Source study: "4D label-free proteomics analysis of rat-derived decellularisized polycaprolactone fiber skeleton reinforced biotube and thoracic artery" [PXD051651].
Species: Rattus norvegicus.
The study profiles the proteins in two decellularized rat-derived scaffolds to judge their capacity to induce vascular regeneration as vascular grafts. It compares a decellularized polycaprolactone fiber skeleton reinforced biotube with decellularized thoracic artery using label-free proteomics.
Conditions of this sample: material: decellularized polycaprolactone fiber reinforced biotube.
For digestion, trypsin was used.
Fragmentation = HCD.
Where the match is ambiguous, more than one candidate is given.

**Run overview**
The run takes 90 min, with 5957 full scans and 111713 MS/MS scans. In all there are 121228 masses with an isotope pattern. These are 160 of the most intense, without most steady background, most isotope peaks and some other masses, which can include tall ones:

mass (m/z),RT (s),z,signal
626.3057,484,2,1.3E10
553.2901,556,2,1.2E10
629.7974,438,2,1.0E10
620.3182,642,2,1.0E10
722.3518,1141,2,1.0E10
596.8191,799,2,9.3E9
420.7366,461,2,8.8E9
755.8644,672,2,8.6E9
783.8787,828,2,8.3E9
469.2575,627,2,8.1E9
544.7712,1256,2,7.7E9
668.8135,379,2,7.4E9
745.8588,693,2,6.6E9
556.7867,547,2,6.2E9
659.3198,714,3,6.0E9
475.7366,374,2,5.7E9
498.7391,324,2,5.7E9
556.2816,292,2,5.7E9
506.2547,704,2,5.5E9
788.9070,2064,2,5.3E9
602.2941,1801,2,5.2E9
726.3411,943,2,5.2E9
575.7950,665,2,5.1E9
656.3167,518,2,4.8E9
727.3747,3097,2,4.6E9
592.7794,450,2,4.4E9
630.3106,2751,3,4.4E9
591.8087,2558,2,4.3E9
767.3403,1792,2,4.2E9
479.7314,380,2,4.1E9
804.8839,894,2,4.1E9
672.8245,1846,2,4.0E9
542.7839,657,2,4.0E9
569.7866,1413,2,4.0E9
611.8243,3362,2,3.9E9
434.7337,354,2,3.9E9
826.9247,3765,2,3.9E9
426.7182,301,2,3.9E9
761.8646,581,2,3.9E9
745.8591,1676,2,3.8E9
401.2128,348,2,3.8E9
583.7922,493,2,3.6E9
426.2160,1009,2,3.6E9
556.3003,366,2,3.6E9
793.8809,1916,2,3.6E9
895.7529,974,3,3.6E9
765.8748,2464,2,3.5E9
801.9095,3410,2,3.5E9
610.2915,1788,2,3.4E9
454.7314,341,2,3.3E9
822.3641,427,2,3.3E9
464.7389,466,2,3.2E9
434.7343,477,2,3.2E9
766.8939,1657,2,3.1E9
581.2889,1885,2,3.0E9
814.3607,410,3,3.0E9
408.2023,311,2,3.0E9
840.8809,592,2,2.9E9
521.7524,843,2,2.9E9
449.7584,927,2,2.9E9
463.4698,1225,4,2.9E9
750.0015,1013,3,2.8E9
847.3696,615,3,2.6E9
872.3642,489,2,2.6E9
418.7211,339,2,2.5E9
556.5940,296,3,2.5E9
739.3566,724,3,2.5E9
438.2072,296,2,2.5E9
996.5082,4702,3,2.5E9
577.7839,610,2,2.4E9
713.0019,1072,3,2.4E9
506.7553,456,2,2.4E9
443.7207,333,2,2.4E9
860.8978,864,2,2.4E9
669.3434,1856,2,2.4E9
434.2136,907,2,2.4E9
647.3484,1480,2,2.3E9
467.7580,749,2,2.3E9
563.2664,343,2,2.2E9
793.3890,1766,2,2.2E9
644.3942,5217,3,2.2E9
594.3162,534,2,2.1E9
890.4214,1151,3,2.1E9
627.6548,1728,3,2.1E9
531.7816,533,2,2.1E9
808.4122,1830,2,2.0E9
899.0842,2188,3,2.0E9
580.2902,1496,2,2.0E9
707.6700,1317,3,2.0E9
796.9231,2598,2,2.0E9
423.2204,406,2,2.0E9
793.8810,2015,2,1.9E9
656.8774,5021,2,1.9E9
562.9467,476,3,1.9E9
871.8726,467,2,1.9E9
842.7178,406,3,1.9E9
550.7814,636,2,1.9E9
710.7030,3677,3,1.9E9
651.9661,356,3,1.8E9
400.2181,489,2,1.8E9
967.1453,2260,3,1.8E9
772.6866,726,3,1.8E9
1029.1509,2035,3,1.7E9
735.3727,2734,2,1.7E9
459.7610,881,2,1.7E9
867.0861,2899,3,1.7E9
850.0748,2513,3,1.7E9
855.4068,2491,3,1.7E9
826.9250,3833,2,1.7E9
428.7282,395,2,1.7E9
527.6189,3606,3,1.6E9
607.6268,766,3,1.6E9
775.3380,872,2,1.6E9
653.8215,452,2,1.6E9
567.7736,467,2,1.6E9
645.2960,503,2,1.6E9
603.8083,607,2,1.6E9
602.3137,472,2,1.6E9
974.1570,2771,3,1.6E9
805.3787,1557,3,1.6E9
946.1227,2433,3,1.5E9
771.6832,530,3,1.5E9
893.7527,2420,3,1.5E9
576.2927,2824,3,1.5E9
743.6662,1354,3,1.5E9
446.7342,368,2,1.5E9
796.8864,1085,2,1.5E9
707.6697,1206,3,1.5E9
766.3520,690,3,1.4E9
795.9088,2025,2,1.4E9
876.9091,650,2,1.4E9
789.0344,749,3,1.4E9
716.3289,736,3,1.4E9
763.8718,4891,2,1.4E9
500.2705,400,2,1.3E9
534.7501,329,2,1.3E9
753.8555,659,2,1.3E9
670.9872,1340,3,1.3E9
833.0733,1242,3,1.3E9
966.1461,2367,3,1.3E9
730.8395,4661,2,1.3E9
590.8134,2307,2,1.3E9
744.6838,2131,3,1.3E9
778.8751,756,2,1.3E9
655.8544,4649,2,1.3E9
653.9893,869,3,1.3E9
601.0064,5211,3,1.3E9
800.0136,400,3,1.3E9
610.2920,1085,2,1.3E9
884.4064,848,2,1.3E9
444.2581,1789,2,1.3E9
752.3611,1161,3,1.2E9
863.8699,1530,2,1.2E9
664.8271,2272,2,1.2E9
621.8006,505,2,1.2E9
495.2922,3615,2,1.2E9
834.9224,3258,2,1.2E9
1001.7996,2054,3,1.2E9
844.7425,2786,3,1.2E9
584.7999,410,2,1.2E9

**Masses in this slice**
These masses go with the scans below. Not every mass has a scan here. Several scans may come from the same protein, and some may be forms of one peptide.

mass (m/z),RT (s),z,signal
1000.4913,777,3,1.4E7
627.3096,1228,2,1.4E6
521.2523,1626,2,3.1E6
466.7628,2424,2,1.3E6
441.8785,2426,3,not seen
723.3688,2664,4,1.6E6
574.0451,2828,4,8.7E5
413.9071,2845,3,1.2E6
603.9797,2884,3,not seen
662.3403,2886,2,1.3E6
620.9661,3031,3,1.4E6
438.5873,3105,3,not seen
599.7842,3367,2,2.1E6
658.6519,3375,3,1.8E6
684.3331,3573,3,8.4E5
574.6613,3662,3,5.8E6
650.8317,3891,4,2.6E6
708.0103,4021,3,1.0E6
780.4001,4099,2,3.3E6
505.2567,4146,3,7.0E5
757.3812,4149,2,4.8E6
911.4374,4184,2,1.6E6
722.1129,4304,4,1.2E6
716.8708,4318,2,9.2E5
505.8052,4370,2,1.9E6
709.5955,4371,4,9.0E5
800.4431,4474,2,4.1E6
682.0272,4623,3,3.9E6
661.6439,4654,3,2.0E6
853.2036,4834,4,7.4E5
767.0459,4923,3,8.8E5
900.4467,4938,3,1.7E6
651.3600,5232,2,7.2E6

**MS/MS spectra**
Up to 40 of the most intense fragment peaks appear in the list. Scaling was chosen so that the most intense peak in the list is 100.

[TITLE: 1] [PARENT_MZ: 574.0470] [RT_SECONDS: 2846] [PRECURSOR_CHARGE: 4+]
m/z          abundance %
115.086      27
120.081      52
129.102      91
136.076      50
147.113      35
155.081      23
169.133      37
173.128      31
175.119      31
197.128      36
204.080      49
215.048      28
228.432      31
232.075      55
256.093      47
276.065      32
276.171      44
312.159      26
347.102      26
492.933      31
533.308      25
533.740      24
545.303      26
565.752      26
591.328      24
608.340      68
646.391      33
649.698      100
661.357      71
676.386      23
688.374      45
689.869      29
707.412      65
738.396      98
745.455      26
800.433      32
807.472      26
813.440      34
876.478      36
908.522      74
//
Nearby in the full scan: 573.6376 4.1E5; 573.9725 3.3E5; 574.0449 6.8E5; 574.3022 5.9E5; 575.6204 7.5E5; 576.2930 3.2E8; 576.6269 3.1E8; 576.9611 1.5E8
Proposed peptide: AC(cam)DPVFKPGPPTNVHIVDTTK
Confidence in the match: 0.90
From: Titin (Ttn, A0A8I5ZUN3)
Matched peaks: 147.113 y1; 676.386 y6; 813.440 y7; 661.357 y12(2+); 689.869 y13(2+); 738.396 y14(2+); 649.698 y18(3+); 232.075 b2; 347.102 b3; 129.102 y1-H2O; 204.080 a2; 120.081 imm. F

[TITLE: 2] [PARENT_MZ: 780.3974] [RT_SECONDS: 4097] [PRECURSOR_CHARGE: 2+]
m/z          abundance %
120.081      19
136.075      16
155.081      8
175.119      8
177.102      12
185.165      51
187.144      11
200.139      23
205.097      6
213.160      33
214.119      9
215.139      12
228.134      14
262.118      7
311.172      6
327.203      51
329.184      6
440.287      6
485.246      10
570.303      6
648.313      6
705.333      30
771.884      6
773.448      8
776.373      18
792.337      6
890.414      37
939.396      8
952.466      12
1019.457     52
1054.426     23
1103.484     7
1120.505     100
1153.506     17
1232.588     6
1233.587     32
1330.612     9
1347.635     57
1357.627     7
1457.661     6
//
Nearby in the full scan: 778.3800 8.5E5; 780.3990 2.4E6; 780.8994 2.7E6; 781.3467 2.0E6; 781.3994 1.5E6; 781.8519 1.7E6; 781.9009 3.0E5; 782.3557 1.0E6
Proposed peptide: IVNLTENAGYYFR
Confidence in the match: 0.99
From: Titin (Ttn, A0A8I5ZUN3)
Matched peaks: 175.119 y1; 485.246 y3; 648.313 y4; 705.333 y5; 776.373 y6; 890.414 y7; 1019.457 y8; 1120.505 y9; 1233.587 y10; 1347.635 y11; 213.160 b2; 327.203 b3; 440.287 b4; 1103.484 y9-NH3; 1330.612 y11-NH3; 185.165 a2; 771.884 precursor-NH3(2+); 187.144 internal LT-CO; 200.139 internal NL-CO; 214.119 internal VN; 215.139 internal LT; 228.134 internal NL; 311.172 internal NLT-H2O; 329.184 internal NLT; 120.081 imm. F; 136.075 imm. Y
Likely interfering peptide: GFGFVDFNSEEDAK, 2+, precursor 781.35. Ions: 205.097 b2; 262.118 b3; 792.337 y7; 1054.426 y9; 1153.506 y10

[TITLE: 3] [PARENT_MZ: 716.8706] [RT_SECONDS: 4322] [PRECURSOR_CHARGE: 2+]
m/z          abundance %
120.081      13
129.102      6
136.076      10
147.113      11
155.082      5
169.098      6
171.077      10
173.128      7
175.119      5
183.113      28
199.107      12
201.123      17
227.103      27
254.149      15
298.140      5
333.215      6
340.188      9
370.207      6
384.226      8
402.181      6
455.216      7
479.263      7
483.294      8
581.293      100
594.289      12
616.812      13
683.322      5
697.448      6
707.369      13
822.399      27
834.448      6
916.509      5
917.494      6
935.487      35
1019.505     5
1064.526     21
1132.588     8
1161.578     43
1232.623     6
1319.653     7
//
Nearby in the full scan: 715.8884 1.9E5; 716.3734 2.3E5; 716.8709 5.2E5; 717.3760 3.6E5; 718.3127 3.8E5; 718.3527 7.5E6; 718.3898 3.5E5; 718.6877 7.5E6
Proposed peptide: LSAPELDIDANFK
Confidence in the match: 0.99
From: Titin (Ttn, A0A8I5ZUN3)
Matched peaks: 147.113 y1; 479.263 y4; 594.289 y5; 707.369 y6; 822.399 y7; 935.487 y8; 1064.526 y9; 1161.578 y10; 581.293 y10(2+); 1232.623 y11; 616.812 y11(2+); 1319.653 y12; 201.123 b2; 129.102 y1-H2O; 183.113 b2-H2O; 254.149 b3-H2O; 173.128 a2; 169.098 internal AP; 199.107 internal PE-CO; 227.103 internal PE; 298.140 internal APE; 340.188 internal PEL; 455.216 internal PELD; 683.322 internal PELDID; 120.081 imm. F

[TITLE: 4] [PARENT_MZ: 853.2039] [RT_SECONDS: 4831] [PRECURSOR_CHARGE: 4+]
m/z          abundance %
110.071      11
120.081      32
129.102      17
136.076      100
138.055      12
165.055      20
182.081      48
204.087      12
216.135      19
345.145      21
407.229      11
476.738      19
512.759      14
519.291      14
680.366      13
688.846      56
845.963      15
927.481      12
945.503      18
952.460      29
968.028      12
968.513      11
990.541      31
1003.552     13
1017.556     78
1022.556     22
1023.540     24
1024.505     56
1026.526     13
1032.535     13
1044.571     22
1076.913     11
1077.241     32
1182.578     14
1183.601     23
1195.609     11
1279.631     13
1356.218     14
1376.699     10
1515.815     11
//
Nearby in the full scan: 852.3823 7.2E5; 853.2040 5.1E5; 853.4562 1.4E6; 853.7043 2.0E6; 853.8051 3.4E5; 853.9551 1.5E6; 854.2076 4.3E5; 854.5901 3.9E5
Proposed peptide: FGVSKPLESVPIVAEHPFVPPSAPTRPEVYY
Confidence in the match: 0.90
From: Titin (Ttn, A0A8I5ZUN3)
Matched peaks: 182.081 y1; 345.145 y2; 1024.505 y8; 512.759 y8(2+); 1182.578 y10; 1279.631 y11; 688.846 y12(2+); 519.291 b5; 945.503 b9; 1044.571 b10; 845.963 b16(2+); 968.028 b18(2+); 1017.556 b19(2+); 1022.556 b29(3+); 1076.913 b30(3+); 216.135 internal SK; 110.071 imm. H; 120.081 imm. F; 136.076 imm. Y; 1077.241 b30(3+) iso1

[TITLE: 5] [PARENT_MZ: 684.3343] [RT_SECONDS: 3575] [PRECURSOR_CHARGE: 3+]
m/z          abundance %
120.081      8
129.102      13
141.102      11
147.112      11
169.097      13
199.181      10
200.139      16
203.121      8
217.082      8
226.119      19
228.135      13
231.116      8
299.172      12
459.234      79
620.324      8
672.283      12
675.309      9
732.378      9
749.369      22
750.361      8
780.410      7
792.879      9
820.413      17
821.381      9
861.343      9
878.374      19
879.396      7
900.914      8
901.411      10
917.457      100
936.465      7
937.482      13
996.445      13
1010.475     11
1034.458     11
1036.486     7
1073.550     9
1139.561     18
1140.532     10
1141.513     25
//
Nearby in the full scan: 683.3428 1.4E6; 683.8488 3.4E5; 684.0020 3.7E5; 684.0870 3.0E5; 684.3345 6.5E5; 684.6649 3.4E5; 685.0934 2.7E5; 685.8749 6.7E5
Proposed peptide: VMAENEFGVGVPAETSDAVK picked at isotope +1
Confidence in the match: 0.90
From: Titin (Ttn, A0A8I5ZUN3)
Matched peaks: 147.112 y1; 620.324 y6; 749.369 y7; 820.413 y8; 917.457 y9; 459.234 y9(2+); 1073.550 y11; 231.116 b2; 878.374 b8; 1034.458 b10; 129.102 y1-H2O; 861.343 b8-NH3; 203.121 a2; 141.102 internal PA-CO; 169.097 internal PA; 120.081 imm. F

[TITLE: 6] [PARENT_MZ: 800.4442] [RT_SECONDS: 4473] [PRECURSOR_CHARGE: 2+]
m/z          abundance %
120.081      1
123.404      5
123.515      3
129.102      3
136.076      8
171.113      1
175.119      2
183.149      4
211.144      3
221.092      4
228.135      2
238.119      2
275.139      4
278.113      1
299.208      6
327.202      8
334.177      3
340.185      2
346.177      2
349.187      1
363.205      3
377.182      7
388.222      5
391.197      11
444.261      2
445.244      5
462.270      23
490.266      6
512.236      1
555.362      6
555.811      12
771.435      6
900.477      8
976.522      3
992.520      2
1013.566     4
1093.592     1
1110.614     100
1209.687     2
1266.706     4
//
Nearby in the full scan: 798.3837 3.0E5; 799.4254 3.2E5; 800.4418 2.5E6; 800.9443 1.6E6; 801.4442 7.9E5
Proposed peptide: YGLGVPIESEPIVAR
Confidence in the match: 0.99
From: Titin (Ttn, A0A8I5ZUN3)
Matched peaks: 175.119 y1; 555.362 y5; 771.435 y7; 900.477 y8; 1013.566 y9; 1110.614 y10; 555.811 y10(2+); 1209.687 y11; 1266.706 y12; 221.092 b2; 334.177 b3; 391.197 b4; 490.266 b5; 1093.592 y10-NH3; 363.205 a4; 462.270 a5; 171.113 internal GL; 183.149 internal PI-CO; 211.144 internal PI; 228.135 internal GLG; 327.202 internal GLGV; 340.185 internal PIE; 136.076 imm. Y

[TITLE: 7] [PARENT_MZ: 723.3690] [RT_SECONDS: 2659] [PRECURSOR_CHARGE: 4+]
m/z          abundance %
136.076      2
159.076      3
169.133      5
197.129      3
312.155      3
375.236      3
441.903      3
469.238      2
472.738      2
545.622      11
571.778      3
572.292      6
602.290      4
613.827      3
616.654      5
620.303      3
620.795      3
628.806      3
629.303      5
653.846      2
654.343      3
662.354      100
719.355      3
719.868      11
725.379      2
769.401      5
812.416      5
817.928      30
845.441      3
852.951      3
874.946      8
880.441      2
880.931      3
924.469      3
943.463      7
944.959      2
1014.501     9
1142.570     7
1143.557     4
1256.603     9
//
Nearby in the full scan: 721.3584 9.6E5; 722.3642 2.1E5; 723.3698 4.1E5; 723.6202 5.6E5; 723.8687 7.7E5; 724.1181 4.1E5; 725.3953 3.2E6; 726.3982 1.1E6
Proposed peptide: ASEASRPIMAQNPVDPPGRPEVTDVTR
Confidence in the match: 0.90
From: Titin (Ttn, A0A8I5ZUN3)
Matched peaks: 375.236 y3; 613.827 y11(2+); 662.354 y12(2+); 441.903 y12(3+); 719.868 y13(2+); 769.401 y14(2+); 817.928 y15(2+); 545.622 y15(3+); 874.946 y16(2+); 159.076 b2; 602.290 b6; 812.416 b8; 943.463 b9; 1014.501 b10; 1142.570 b11; 571.778 b11(2+); 1256.603 b12; 628.806 b12(2+); 653.846 y12-NH3(2+); 169.133 internal PV-CO; 197.129 internal PV; 312.155 internal PVD; 654.343 y12-NH3(2+) iso1

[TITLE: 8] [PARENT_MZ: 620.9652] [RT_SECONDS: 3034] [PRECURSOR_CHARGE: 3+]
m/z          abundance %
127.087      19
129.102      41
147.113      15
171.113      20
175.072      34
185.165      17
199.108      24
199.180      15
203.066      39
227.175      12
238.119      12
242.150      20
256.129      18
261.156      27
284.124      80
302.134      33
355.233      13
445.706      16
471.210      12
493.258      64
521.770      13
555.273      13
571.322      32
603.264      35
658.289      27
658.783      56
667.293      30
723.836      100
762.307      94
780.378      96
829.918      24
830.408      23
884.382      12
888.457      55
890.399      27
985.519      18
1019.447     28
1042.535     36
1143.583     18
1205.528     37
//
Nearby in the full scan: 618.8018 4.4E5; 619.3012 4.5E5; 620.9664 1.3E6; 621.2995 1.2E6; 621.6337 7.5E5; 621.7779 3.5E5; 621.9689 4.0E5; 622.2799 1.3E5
Proposed peptide: DSVILQWEKPEC(cam)DGGK
Confidence in the match: 0.99
From: Titin (Ttn, A0A8I5ZUN3)
Matched peaks: 147.113 y1; 261.156 y3; 762.307 y7; 890.399 y8; 445.706 y8(2+); 1019.447 y9; 1205.528 y10; 603.264 y10(2+); 667.293 y11(2+); 723.836 y12(2+); 780.378 y13(2+); 829.918 y14(2+); 203.066 b2; 302.134 b3; 129.102 y1-H2O; 658.289 y11-H2O(2+); 658.783 y11-NH3(2+); 284.124 b3-H2O; 175.072 a2; 199.180 internal IL-CO; 227.175 internal IL; 242.150 internal LQ; 355.233 internal ILQ

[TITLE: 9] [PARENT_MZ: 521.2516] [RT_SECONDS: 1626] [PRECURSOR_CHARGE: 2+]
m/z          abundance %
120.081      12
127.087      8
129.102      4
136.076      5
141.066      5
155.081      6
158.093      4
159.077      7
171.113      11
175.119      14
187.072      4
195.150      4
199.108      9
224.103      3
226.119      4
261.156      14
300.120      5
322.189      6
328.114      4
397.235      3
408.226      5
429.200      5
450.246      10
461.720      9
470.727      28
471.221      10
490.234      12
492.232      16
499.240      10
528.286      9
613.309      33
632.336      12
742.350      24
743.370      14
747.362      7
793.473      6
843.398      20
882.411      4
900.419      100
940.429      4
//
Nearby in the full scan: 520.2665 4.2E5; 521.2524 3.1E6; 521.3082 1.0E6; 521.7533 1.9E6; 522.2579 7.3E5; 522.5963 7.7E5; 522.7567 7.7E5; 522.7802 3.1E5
Proposed peptide: EGLEYQFR
Confidence in the match: 0.99
From: Titin (Ttn, A0A8I5ZUN3)
Matched peaks: 175.119 y1; 322.189 y2; 450.246 y3; 613.309 y4; 742.350 y5; 187.072 b2; 429.200 b4; 158.093 y1-NH3; 159.077 a2; 120.081 imm. F; 136.076 imm. Y

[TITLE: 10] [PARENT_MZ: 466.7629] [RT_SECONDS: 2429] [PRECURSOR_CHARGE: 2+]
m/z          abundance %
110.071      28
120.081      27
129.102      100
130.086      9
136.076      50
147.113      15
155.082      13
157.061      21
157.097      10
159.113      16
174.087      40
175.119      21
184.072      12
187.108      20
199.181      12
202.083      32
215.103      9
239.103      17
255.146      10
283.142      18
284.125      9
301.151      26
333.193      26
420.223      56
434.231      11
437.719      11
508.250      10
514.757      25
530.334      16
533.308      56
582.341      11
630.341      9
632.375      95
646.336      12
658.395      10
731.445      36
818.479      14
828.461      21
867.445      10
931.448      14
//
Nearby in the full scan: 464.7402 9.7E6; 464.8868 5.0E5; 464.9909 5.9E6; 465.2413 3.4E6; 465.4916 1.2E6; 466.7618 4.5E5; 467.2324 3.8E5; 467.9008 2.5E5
Proposed peptide: NSVVISWK
Confidence in the match: 0.99
From: Titin (Ttn, A0A8I5ZUN3)
Matched peaks: 147.113 y1; 333.193 y2; 420.223 y3; 533.308 y4; 632.375 y5; 731.445 y6; 818.479 y7; 202.083 b2; 301.151 b3; 129.102 y1-H2O; 130.086 y1-NH3; 184.072 b2-H2O; 283.142 b3-H2O; 284.125 b3-NH3; 174.087 a2; 159.113 internal SV-CO; 187.108 internal SV

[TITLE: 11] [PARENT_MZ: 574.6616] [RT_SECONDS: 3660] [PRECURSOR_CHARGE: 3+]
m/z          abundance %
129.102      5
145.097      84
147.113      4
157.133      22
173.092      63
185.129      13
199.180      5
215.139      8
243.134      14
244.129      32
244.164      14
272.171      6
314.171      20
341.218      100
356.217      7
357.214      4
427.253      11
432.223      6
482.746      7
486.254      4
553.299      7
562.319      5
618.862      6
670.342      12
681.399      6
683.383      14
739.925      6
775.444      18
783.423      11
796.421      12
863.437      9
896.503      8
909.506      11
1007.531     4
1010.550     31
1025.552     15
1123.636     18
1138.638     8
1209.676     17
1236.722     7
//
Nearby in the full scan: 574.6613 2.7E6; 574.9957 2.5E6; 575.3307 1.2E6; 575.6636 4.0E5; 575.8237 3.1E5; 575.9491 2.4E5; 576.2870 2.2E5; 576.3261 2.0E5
Proposed peptide: TAAIEIITLDKPDPPK
Confidence in the match: 0.99
From: Titin (Ttn, A0A8I5ZUN3)
Matched peaks: 147.113 y1; 244.164 y2; 341.218 y3; 553.299 y5; 681.399 y6; 796.421 y7; 909.506 y8; 1010.550 y9; 1123.636 y10; 562.319 y10(2+); 1236.722 y11; 618.862 y11(2+); 683.383 y12(2+); 739.925 y13(2+); 775.444 y14(2+); 173.092 b2; 244.129 b3; 357.214 b4; 486.254 b5; 129.102 y1-H2O; 145.097 a2; 157.133 internal AI-CO; 185.129 internal AI; 215.139 internal IT; 243.134 internal IE; 314.171 internal AIE; 356.217 internal IEI; 427.253 internal AIEI

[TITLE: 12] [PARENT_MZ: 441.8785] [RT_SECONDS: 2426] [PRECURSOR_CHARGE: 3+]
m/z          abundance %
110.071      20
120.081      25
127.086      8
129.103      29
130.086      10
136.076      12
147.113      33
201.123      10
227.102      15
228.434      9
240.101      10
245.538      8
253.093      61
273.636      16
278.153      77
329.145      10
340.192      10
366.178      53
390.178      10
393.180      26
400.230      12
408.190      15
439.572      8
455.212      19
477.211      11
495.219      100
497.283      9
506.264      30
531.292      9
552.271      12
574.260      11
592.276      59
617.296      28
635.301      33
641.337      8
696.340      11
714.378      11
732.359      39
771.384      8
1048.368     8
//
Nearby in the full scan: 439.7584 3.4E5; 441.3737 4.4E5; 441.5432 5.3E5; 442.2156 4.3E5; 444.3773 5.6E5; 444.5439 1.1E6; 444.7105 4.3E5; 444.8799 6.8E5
Proposed peptide: DHLEPPEIDMK
Confidence in the match: 0.99
From: Titin (Ttn, A0A8I5ZUN3)
Matched peaks: 147.113 y1; 278.153 y2; 393.180 y3; 506.264 y4; 635.301 y5; 732.359 y6; 253.093 b2; 366.178 b3; 495.219 b4; 592.276 b5; 129.103 y1-H2O; 130.086 y1-NH3; 617.296 y5-H2O; 477.211 b4-H2O; 574.260 b5-H2O; 227.102 internal EP; 455.212 internal PEID; 110.071 imm. H

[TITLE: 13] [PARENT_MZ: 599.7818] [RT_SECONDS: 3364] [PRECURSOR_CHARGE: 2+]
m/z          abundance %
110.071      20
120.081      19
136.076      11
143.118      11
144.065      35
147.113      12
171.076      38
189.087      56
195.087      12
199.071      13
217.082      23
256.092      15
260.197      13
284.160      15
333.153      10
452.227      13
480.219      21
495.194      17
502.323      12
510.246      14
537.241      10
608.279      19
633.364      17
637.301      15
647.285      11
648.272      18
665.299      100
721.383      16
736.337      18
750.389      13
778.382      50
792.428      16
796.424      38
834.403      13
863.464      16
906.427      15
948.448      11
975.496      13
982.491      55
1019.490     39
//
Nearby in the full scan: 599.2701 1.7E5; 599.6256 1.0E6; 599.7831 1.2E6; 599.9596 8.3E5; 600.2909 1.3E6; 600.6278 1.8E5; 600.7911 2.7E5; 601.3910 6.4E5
Proposed peptide: DTGEYMLELK
Confidence in the match: 0.90
From: Titin (Ttn, A0A8I5ZUN3)
Matched peaks: 147.113 y1; 260.197 y2; 502.323 y4; 633.364 y5; 796.424 y6; 982.491 y8; 217.082 b2; 199.071 b2-H2O; 256.092 b3-H2O; 189.087 a2; 537.241 internal EYML; 136.076 imm. Y

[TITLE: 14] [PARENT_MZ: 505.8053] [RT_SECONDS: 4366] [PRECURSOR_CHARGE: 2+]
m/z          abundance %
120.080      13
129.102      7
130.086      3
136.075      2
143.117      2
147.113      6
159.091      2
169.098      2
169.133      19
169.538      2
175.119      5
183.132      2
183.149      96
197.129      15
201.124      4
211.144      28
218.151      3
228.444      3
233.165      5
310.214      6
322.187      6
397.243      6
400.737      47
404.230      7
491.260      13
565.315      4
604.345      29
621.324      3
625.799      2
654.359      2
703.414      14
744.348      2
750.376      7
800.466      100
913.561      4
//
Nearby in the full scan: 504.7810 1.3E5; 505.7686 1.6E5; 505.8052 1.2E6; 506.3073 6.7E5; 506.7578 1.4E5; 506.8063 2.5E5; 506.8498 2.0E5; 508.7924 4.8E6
Proposed peptide: PLPVISWAK
Confidence in the match: 0.99
From: Titin (Ttn, A0A8I5ZUN3)
Matched peaks: 147.113 y1; 218.151 y2; 404.230 y3; 491.260 y4; 604.345 y5; 703.414 y6; 800.466 y7; 400.737 y7(2+); 211.144 b2; 129.102 y1-H2O; 130.086 y1-NH3; 201.124 y2-NH3; 183.149 a2; 169.133 internal PV-CO; 197.129 internal PV; 310.214 internal LPV; 397.243 internal PVIS; 654.359 internal PVISWA; 159.091 imm. W

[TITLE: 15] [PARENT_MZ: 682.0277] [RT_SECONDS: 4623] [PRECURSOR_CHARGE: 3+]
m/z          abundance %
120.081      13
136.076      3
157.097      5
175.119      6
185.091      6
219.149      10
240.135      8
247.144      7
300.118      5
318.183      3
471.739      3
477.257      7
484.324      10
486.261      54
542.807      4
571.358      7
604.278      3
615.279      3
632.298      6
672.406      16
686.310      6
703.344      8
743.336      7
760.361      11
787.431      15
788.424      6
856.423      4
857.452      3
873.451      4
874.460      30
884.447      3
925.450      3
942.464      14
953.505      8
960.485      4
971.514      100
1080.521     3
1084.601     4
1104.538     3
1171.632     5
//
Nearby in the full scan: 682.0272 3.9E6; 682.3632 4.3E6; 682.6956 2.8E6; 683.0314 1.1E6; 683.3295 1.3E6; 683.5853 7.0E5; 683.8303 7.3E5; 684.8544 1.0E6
Proposed peptide: VFAENAAGLSLPSDTSPLVR
Confidence in the match: 0.99
From: Titin (Ttn, A0A8I5ZUN3)
Matched peaks: 175.119 y1; 484.324 y4; 571.358 y5; 672.406 y6; 787.431 y7; 874.460 y8; 971.514 y9; 486.261 y9(2+); 1084.601 y10; 542.807 y10(2+); 1171.632 y11; 247.144 b2; 318.183 b3; 632.298 b6; 703.344 b7; 760.361 b8; 873.451 b9; 960.485 b10; 953.505 y9-H2O; 477.257 y9-H2O(2+); 615.279 b6-NH3; 686.310 b7-NH3; 743.336 b8-NH3; 856.423 b9-NH3; 942.464 b10-H2O; 219.149 a2; 157.097 internal PS-CO; 185.091 internal PS; 300.118 internal PSD; 120.081 imm. F

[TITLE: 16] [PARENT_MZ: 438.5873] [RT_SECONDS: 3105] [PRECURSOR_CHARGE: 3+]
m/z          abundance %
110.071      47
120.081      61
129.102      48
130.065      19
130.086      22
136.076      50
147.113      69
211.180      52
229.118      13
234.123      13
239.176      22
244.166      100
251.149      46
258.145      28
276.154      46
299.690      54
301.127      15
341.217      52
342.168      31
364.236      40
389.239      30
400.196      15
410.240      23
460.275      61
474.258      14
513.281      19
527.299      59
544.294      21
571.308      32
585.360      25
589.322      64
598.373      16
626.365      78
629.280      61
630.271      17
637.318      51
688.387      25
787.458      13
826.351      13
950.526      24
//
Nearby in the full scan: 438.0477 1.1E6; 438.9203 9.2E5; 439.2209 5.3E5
Proposed peptide: ILHYVVEALEK
Confidence in the match: 0.99
From: Titin (Ttn, A0A8I5ZUN3)
Matched peaks: 147.113 y1; 276.154 y2; 389.239 y3; 460.275 y4; 589.322 y5; 688.387 y6; 787.458 y7; 950.526 y8; 544.294 y9(2+); 364.236 b3; 527.299 b4; 626.365 b5; 129.102 y1-H2O; 130.086 y1-NH3; 258.145 y2-H2O; 571.308 y5-H2O; 598.373 a5; 229.118 internal VE; 251.149 internal LH; 400.196 internal HYV; 513.281 internal LHYV; 110.071 imm. H; 136.076 imm. Y

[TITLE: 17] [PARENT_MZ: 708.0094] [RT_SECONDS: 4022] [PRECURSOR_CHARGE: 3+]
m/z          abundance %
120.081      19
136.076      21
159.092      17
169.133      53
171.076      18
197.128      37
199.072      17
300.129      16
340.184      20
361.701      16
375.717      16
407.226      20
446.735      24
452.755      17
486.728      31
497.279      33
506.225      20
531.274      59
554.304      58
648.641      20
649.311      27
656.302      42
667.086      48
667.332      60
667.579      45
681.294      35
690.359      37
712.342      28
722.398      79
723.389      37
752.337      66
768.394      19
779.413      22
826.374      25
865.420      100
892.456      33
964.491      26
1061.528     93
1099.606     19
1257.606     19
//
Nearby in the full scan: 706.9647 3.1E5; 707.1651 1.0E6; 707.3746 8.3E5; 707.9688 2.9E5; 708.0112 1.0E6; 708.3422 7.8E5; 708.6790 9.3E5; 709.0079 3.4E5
Proposed peptide: YGVGEPLESEPVIAC(cam)NPYK
Confidence in the match: 0.90
From: Titin (Ttn, A0A8I5ZUN3)
Matched peaks: 407.226 y3; 681.294 y5; 752.337 y6; 865.420 y7; 964.491 y8; 1061.528 y9; 531.274 y9(2+); 506.225 b5; 1257.606 b12; 340.184 internal EPL; 136.076 imm. Y

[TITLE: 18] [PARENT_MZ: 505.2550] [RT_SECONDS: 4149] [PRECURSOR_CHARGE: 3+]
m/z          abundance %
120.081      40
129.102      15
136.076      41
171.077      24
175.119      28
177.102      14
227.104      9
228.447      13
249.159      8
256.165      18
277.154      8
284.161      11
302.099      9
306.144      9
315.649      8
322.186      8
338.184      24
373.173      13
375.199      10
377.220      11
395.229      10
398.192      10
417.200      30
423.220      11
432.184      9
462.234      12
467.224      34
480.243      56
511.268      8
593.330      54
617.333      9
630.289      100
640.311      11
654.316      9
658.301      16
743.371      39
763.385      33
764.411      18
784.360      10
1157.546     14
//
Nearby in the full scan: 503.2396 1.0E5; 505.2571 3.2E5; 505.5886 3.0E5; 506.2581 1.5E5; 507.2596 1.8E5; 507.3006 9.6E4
Proposed peptide: VSGLDEGLLYEYR
Confidence in the match: 0.99
From: Titin (Ttn, A0A8I5ZUN3)
Matched peaks: 175.119 y1; 338.184 y2; 467.224 y3; 630.289 y4; 315.649 y4(2+); 743.371 y5; 1157.546 y9; 658.301 b7; 302.099 internal DEG; 373.173 internal SGLD; 136.076 imm. Y

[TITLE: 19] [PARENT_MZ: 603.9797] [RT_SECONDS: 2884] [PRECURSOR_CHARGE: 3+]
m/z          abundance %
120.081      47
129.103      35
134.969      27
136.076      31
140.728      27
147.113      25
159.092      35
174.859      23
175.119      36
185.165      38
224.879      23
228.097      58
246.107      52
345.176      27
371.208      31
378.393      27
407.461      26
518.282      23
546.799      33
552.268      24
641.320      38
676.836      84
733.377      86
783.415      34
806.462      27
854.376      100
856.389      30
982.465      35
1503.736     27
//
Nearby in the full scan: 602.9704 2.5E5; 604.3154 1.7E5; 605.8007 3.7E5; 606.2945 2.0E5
Proposed peptide: SSAVLAWLKPEHDGGSR
Confidence in the match: 0.90
From: Titin (Ttn, A0A8I5ZUN3)
Matched peaks: 175.119 y1; 854.376 y8; 982.465 y9; 641.320 y11(2+); 676.836 y12(2+); 733.377 y13(2+); 246.107 b3; 345.176 b4; 228.097 b3-H2O; 371.208 internal LAW; 159.092 imm. W

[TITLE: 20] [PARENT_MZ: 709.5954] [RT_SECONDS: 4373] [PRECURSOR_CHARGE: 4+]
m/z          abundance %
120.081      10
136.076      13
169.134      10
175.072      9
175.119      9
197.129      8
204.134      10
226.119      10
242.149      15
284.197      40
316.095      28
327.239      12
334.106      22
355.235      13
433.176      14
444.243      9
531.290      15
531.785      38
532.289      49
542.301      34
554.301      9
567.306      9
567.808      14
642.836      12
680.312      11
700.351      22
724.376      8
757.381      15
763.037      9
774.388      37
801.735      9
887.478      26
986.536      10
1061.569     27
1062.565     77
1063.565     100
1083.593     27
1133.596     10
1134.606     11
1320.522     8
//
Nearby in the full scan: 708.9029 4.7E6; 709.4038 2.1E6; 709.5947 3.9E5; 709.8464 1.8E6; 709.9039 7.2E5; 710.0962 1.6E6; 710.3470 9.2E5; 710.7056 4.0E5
Proposed peptide: DSMVVQWHEPINN(deam)GGSPVIGYHLER
Confidence in the match: 0.90
From: Titin (Ttn, A0A8I5ZUN3)
Matched peaks: 175.119 y1; 554.301 y4; 774.388 y6; 887.478 y7; 444.243 y7(2+); 986.536 y8; 1083.593 y9; 542.301 y9(2+); 642.836 y12(2+); 700.351 y13(2+); 757.381 y14(2+); 801.735 y21(3+); 334.106 b3; 433.176 b4; 316.095 b3-H2O; 175.072 a2; 136.076 imm. Y

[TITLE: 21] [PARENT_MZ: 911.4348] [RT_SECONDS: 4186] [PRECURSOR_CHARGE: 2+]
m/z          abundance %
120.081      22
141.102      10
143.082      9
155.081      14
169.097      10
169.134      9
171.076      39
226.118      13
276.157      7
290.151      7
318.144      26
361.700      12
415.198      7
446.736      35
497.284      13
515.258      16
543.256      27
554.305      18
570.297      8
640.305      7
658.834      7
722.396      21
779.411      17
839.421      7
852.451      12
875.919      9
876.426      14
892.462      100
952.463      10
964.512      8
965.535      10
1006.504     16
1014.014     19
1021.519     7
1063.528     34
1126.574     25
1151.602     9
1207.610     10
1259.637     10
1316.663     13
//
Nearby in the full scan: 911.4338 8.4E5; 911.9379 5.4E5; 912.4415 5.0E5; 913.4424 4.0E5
Proposed peptide: APADDGGSWITNYVVEK
Confidence in the match: 0.90
From: Titin (Ttn, A0A8I5ZUN3)
Matched peaks: 276.157 y2; 852.451 y7; 965.535 y8; 1151.602 y9; 875.919 y16(2+); 169.097 b2; 141.102 a2; 876.426 y16(2+) iso1

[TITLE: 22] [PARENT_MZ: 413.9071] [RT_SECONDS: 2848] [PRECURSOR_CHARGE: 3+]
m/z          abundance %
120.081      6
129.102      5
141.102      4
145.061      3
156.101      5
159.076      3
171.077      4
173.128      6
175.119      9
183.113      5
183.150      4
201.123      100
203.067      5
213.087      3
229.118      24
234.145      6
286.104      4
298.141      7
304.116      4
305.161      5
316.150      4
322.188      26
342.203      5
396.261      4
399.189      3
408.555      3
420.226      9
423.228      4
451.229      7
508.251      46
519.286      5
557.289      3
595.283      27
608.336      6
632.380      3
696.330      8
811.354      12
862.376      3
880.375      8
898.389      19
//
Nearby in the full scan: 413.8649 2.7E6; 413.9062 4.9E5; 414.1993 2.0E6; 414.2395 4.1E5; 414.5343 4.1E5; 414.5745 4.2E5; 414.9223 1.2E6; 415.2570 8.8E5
Proposed peptide: GKPIPDIVWSK
Confidence in the match: 0.90
From: Titin (Ttn, A0A8I5ZUN3)
Matched peaks: 234.145 y2; 420.226 y3; 519.286 y4; 632.380 y5; 396.261 b4; 608.336 b6; 129.102 y1-H2O
Likely interfering peptide: DIISDTSGEFR, 3+, precursor 413.87. Ions: 175.119 y1; 229.118 b2; 322.188 y2; 342.203 b3; 451.229 y3; 508.251 y4; 595.283 y5; 696.330 y6; 811.354 y7; 898.389 y8

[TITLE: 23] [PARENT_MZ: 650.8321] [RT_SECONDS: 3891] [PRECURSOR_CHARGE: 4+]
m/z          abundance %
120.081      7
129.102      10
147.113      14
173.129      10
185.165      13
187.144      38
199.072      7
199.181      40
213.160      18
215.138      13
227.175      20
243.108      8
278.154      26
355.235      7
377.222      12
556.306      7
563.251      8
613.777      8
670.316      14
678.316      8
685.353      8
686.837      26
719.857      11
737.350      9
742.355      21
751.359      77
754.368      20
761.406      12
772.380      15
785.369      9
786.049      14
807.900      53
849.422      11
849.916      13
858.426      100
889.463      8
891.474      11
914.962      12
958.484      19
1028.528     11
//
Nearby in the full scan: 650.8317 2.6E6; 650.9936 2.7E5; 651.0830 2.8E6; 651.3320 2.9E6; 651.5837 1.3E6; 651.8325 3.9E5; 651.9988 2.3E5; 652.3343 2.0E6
Proposed peptide: LLQNSESITIENTEHYTHLVMK
Confidence in the match: 0.99
From: Titin (Ttn, A0A8I5ZUN3)
Matched peaks: 147.113 y1; 278.154 y2; 377.222 y3; 891.474 y7; 1028.528 y8; 686.837 y11(2+); 751.359 y12(2+); 807.900 y13(2+); 858.426 y14(2+); 914.962 y15(2+); 958.484 y16(2+); 227.175 b2; 355.235 b3; 556.306 b5; 685.353 b6; 772.380 b7; 129.102 y1-H2O; 678.316 y11-NH3(2+); 742.355 y12-H2O(2+); 849.422 y14-H2O(2+); 849.916 y14-NH3(2+); 754.368 b7-H2O; 199.181 a2; 185.165 internal LV-CO; 187.144 internal IT-CO; 213.160 internal LV; 215.138 internal IT; 243.108 internal QN

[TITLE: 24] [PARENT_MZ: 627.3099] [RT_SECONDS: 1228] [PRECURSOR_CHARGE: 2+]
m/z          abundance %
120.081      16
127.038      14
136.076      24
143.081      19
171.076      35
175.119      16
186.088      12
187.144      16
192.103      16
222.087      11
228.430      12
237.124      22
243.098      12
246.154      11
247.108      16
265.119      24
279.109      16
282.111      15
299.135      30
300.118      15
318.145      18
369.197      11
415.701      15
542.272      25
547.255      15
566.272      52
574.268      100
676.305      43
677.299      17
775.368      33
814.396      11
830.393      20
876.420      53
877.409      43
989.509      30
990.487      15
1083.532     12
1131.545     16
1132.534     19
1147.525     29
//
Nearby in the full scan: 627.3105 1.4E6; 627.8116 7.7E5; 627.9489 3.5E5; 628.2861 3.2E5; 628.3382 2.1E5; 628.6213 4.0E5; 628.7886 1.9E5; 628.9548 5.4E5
Proposed peptide: YTLTVENNSGR
Confidence in the match: 0.99
From: Titin (Ttn, A0A8I5ZUN3)
Matched peaks: 175.119 y1; 547.255 y5; 676.305 y6; 775.368 y7; 876.420 y8; 989.509 y9; 265.119 b2; 247.108 b2-H2O; 237.124 a2; 136.076 imm. Y

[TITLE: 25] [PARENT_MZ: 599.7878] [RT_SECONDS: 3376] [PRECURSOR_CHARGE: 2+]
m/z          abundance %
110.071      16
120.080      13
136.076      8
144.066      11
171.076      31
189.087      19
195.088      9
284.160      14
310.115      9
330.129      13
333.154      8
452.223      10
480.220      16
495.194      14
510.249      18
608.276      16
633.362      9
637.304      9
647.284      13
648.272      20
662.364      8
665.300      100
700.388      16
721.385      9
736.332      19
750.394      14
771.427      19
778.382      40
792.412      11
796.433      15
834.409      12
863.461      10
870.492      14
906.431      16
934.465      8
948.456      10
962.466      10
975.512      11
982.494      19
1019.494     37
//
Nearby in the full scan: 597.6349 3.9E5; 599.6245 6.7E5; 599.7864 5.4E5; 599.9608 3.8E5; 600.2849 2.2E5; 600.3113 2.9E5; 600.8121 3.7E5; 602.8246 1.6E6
Same precursor as scan 13 and at about the same time. Shared peaks include that scan's y5, y6 and y8.
Proposed peptide: DTGEYMLELK
Confidence in the match: 0.90
From: Titin (Ttn, A0A8I5ZUN3)
Matched peaks: 633.362 y5; 796.433 y6; 982.494 y8; 189.087 a2; 136.076 imm. Y
Likely interfering peptide: DDVVAPDLDLK, 2+, precursor 600.31. Ions: 330.129 b3; 700.388 y6; 771.427 y7; 870.492 y8

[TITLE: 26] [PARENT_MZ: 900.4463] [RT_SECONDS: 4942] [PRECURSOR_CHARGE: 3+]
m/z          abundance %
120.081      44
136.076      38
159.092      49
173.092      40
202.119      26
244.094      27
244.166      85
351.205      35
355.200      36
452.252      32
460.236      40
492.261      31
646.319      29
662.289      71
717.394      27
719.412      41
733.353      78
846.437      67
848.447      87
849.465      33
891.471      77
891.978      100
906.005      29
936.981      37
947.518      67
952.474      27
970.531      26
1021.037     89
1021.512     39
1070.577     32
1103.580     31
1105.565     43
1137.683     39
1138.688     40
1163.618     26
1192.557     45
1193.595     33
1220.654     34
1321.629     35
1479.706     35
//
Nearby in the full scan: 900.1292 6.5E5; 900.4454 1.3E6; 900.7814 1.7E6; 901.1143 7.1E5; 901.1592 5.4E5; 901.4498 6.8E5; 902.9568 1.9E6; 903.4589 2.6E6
Proposed peptide: PGPVTGPIEVSSVSAESC(cam)VLSWSEPK
Confidence in the match: 0.99
From: Titin (Ttn, A0A8I5ZUN3)
Matched peaks: 244.166 y2; 460.236 y4; 646.319 y5; 733.353 y6; 846.437 y7; 1192.557 y10; 1321.629 y11; 1479.706 y13; 351.205 b4; 452.252 b5; 719.412 b8; 848.447 b9; 947.518 b10; 1220.654 b13; 355.200 y3-H2O; 1103.580 b12-H2O; 159.092 imm. W

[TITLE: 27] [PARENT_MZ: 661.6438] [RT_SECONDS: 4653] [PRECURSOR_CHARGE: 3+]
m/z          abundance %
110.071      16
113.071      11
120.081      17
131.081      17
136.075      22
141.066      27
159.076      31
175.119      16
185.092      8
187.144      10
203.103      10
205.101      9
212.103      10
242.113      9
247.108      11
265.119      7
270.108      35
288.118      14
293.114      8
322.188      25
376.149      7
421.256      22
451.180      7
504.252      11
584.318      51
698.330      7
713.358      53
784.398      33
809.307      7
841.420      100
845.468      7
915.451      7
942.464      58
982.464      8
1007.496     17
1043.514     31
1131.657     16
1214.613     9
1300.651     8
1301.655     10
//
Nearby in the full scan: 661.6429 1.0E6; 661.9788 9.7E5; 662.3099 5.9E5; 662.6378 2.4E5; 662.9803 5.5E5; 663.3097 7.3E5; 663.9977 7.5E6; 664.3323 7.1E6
Proposed peptide: GTEYTMSGLTTGAEYVFR
Confidence in the match: 0.99
From: Titin (Ttn, A0A8I5ZUN3)
Matched peaks: 175.119 y1; 322.188 y2; 421.256 y3; 584.318 y4; 713.358 y5; 784.398 y6; 841.420 y7; 942.464 y8; 1043.514 y9; 1300.651 y12; 159.076 b2; 288.118 b3; 451.180 b4; 141.066 b2-H2O; 270.108 b3-H2O; 809.307 b8-H2O; 131.081 a2; 185.092 internal TT-H2O; 203.103 internal TT; 247.108 internal YT-H2O; 265.119 internal YT; 293.114 internal EY; 120.081 imm. F; 136.075 imm. Y; 1301.655 y12 iso1

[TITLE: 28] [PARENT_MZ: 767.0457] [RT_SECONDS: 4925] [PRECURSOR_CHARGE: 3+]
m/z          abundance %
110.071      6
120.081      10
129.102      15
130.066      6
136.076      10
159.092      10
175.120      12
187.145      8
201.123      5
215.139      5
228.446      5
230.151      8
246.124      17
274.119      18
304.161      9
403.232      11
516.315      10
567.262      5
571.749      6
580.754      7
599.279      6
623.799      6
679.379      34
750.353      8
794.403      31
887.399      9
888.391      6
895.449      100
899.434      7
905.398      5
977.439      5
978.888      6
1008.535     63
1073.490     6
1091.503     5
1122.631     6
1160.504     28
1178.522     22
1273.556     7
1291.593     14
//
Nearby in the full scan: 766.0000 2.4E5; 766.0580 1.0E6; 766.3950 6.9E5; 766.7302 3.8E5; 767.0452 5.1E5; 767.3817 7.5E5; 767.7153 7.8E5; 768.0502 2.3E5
Proposed peptide: SWTKPDFDGGSIITDYLVER
Confidence in the match: 0.99
From: Titin (Ttn, A0A8I5ZUN3)
Matched peaks: 175.120 y1; 304.161 y2; 403.232 y3; 516.315 y4; 679.379 y5; 794.403 y6; 895.449 y7; 1008.535 y8; 274.119 b2; 977.439 b8; 1178.522 b11; 1291.593 b12; 1160.504 b11-H2O; 580.754 b11-H2O(2+); 246.124 a2; 187.145 internal IT-CO; 201.123 internal SI; 215.139 internal IT; 230.151 internal TK; 120.081 imm. F; 136.076 imm. Y; 159.092 imm. W

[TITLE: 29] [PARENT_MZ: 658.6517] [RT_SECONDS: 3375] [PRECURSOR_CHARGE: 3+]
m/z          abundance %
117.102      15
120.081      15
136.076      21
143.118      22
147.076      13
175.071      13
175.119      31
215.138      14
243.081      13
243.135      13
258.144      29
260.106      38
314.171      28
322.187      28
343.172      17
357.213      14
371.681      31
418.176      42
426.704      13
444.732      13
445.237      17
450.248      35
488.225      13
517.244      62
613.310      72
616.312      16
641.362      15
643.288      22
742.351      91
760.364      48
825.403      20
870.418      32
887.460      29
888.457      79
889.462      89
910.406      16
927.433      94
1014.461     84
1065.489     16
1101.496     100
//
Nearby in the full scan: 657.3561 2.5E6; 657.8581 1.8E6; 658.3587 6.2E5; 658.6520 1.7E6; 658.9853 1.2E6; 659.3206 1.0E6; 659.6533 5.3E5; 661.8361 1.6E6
Proposed peptide: VC(cam)SAVVSGLSSGQEYQFR
Confidence in the match: 0.99
From: Titin (Ttn, A0A8I5ZUN3)
Matched peaks: 175.119 y1; 322.187 y2; 450.248 y3; 613.310 y4; 742.351 y5; 371.681 y5(2+); 870.418 y6; 927.433 y7; 1014.461 y8; 1101.496 y9; 260.106 b2; 418.176 b4; 517.244 b5; 616.312 b6; 760.364 b8; 426.704 y6-H2O(2+); 910.406 y7-NH3; 147.076 internal SS-CO; 175.071 internal SS; 258.144 internal SAV; 357.213 internal SAVV; 120.081 imm. F; 136.076 imm. Y

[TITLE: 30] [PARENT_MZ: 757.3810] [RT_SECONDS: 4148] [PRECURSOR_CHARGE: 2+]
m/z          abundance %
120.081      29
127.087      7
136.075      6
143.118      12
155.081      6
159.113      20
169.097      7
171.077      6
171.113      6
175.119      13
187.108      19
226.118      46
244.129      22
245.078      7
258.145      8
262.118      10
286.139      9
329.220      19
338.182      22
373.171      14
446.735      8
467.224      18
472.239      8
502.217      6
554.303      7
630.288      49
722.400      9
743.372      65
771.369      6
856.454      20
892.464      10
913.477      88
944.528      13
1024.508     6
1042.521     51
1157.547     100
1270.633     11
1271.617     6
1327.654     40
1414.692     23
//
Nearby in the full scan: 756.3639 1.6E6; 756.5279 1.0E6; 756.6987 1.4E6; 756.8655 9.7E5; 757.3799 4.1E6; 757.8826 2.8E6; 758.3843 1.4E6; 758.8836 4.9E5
The same neutral mass as scan 18, in a different charge state and at about the same time. Recurring here: scan 18's y1, y2, y3, y4, y5 and y9.
Proposed peptide: VSGLDEGLLYEYR
Confidence in the match: 0.99
From: Titin (Ttn, A0A8I5ZUN3)
Matched peaks: 175.119 y1; 338.182 y2; 467.224 y3; 630.288 y4; 743.372 y5; 856.454 y6; 913.477 y7; 1042.521 y8; 1157.547 y9; 1270.633 y10; 1327.654 y11; 1414.692 y12; 187.108 b2; 244.129 b3; 472.239 b5; 1024.508 y8-H2O; 169.097 b2-H2O; 226.118 b3-H2O; 159.113 a2; 143.118 internal GL-CO; 171.113 internal GL; 245.078 internal DE; 258.145 internal SGL; 286.139 internal GLD; 373.171 internal SGLD; 136.075 imm. Y

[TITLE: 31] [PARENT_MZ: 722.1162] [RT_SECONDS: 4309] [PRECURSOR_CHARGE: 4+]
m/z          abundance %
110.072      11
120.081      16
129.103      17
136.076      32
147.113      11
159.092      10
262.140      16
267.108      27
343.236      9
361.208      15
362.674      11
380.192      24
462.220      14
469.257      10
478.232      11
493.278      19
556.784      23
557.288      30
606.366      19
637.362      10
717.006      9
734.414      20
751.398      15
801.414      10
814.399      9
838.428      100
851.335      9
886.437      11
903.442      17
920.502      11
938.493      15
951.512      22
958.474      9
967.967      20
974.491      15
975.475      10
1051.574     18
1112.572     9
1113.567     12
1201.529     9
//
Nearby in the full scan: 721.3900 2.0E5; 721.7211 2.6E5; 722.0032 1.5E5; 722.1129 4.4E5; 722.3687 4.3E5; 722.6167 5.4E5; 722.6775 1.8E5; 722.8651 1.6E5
Proposed peptide: EHIIIQWTKPESDGGNEISNYLVDK
Confidence in the match: 0.98
From: Titin (Ttn, A0A8I5ZUN3)
Matched peaks: 147.113 y1; 262.140 y2; 361.208 y3; 637.362 y5; 751.398 y6; 838.428 y7; 951.512 y8; 267.108 b2; 380.192 b3; 493.278 b4; 606.366 b5; 734.414 b6; 920.502 b7; 903.442 b16(2+); 967.967 b17(2+); 129.103 y1-H2O; 478.232 internal ISNY; 110.072 imm. H; 136.076 imm. Y; 159.092 imm. W

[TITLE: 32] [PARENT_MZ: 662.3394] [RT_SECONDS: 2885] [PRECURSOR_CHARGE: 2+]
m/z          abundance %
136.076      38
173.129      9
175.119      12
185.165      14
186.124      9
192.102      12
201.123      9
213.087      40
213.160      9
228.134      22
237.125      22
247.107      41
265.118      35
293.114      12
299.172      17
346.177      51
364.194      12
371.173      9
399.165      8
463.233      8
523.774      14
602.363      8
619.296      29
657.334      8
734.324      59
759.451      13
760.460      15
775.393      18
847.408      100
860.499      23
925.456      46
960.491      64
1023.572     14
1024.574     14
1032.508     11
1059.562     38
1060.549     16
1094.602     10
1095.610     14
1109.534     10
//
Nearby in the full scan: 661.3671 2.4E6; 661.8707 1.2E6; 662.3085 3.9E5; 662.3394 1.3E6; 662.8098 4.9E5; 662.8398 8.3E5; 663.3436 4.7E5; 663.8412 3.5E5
Proposed peptide: YTVILDNAVC(cam)R
Confidence in the match: 0.99
From: Titin (Ttn, A0A8I5ZUN3)
Matched peaks: 175.119 y1; 619.296 y5; 734.324 y6; 847.408 y7; 960.491 y8; 1059.562 y9; 265.118 b2; 247.107 b2-H2O; 346.177 b3-H2O; 237.125 a2; 173.129 internal TV-CO; 185.165 internal VI-CO; 201.123 internal TV; 213.160 internal VI; 136.076 imm. Y

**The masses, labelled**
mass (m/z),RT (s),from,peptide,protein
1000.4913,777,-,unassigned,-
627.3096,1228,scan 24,YTLTVENNSGR,Ttn
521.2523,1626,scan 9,EGLEYQFR,Ttn
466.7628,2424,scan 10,NSVVISWK,Ttn
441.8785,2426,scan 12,DHLEPPEIDMK,Ttn
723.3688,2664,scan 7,ASEASRPIMAQNPVDPPGRPEVTDVTR,Ttn
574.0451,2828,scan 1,AC(cam)DPVFKPGPPTNVHIVDTTK,Ttn
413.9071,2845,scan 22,GKPIPDIVWSK,Ttn
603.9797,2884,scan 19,SSAVLAWLKPEHDGGSR,Ttn
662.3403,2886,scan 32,YTVILDNAVC(cam)R,Ttn
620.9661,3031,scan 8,DSVILQWEKPEC(cam)DGGK,Ttn
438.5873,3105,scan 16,ILHYVVEALEK,Ttn
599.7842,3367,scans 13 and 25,DTGEYMLELK,Ttn
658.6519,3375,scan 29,VC(cam)SAVVSGLSSGQEYQFR,Ttn
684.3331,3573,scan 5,VMAENEFGVGVPAETSDAVK picked at isotope +1,Ttn
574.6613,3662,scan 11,TAAIEIITLDKPDPPK,Ttn
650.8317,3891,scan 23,LLQNSESITIENTEHYTHLVMK,Ttn
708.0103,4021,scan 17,YGVGEPLESEPVIAC(cam)NPYK,Ttn
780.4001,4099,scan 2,IVNLTENAGYYFR,Ttn
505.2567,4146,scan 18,VSGLDEGLLYEYR,Ttn
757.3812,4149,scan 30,VSGLDEGLLYEYR,Ttn
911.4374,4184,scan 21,APADDGGSWITNYVVEK,Ttn
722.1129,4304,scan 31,EHIIIQWTKPESDGGNEISNYLVDK,Ttn
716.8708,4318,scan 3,LSAPELDIDANFK,Ttn
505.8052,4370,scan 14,PLPVISWAK,Ttn
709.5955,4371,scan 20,DSMVVQWHEPINN(deam)GGSPVIGYHLER,Ttn
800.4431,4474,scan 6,YGLGVPIESEPIVAR,Ttn
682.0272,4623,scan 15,VFAENAAGLSLPSDTSPLVR,Ttn
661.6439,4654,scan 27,GTEYTMSGLTTGAEYVFR,Ttn
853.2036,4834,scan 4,FGVSKPLESVPIVAEHPFVPPSAPTRPEVYY,Ttn
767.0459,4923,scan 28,SWTKPDFDGGSIITDYLVER,Ttn
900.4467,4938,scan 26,PGPVTGPIEVSSVSAESC(cam)VLSWSEPK,Ttn
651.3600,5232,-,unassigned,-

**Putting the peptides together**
- Scans 1, 2, 3, 4, 5, 6, 7, 8, 9, 10, 11, 12, 13, 14, 15, 16, 17, 18, 19, 20, 21, 22, 23, 24, 25, 26, 27, 28, 29, 30, 31 and 32: 30 peptides of Titin (Ttn, A0A8I5ZUN3). These scans cover residues 23637-23652, 23762-23786, 24238-24258, 24514-24533, 24592-24609, 25058-25068, 25207-25225, 25973-25985, 26142-26150, 26382-26401, 26464-26481, 26731-26741, 26794-26804, 27807-27826, 27959-27969, 28677-28689, 28751-28761, 28885-28901, 29066-29091, 29146-29176, 29232-29239, 29251-29277, 29545-29559, 29579-29603, 30130-30139, 30770-30785, 30993-31014, 31063-31087 and 31110-31122 of its 33800 residues.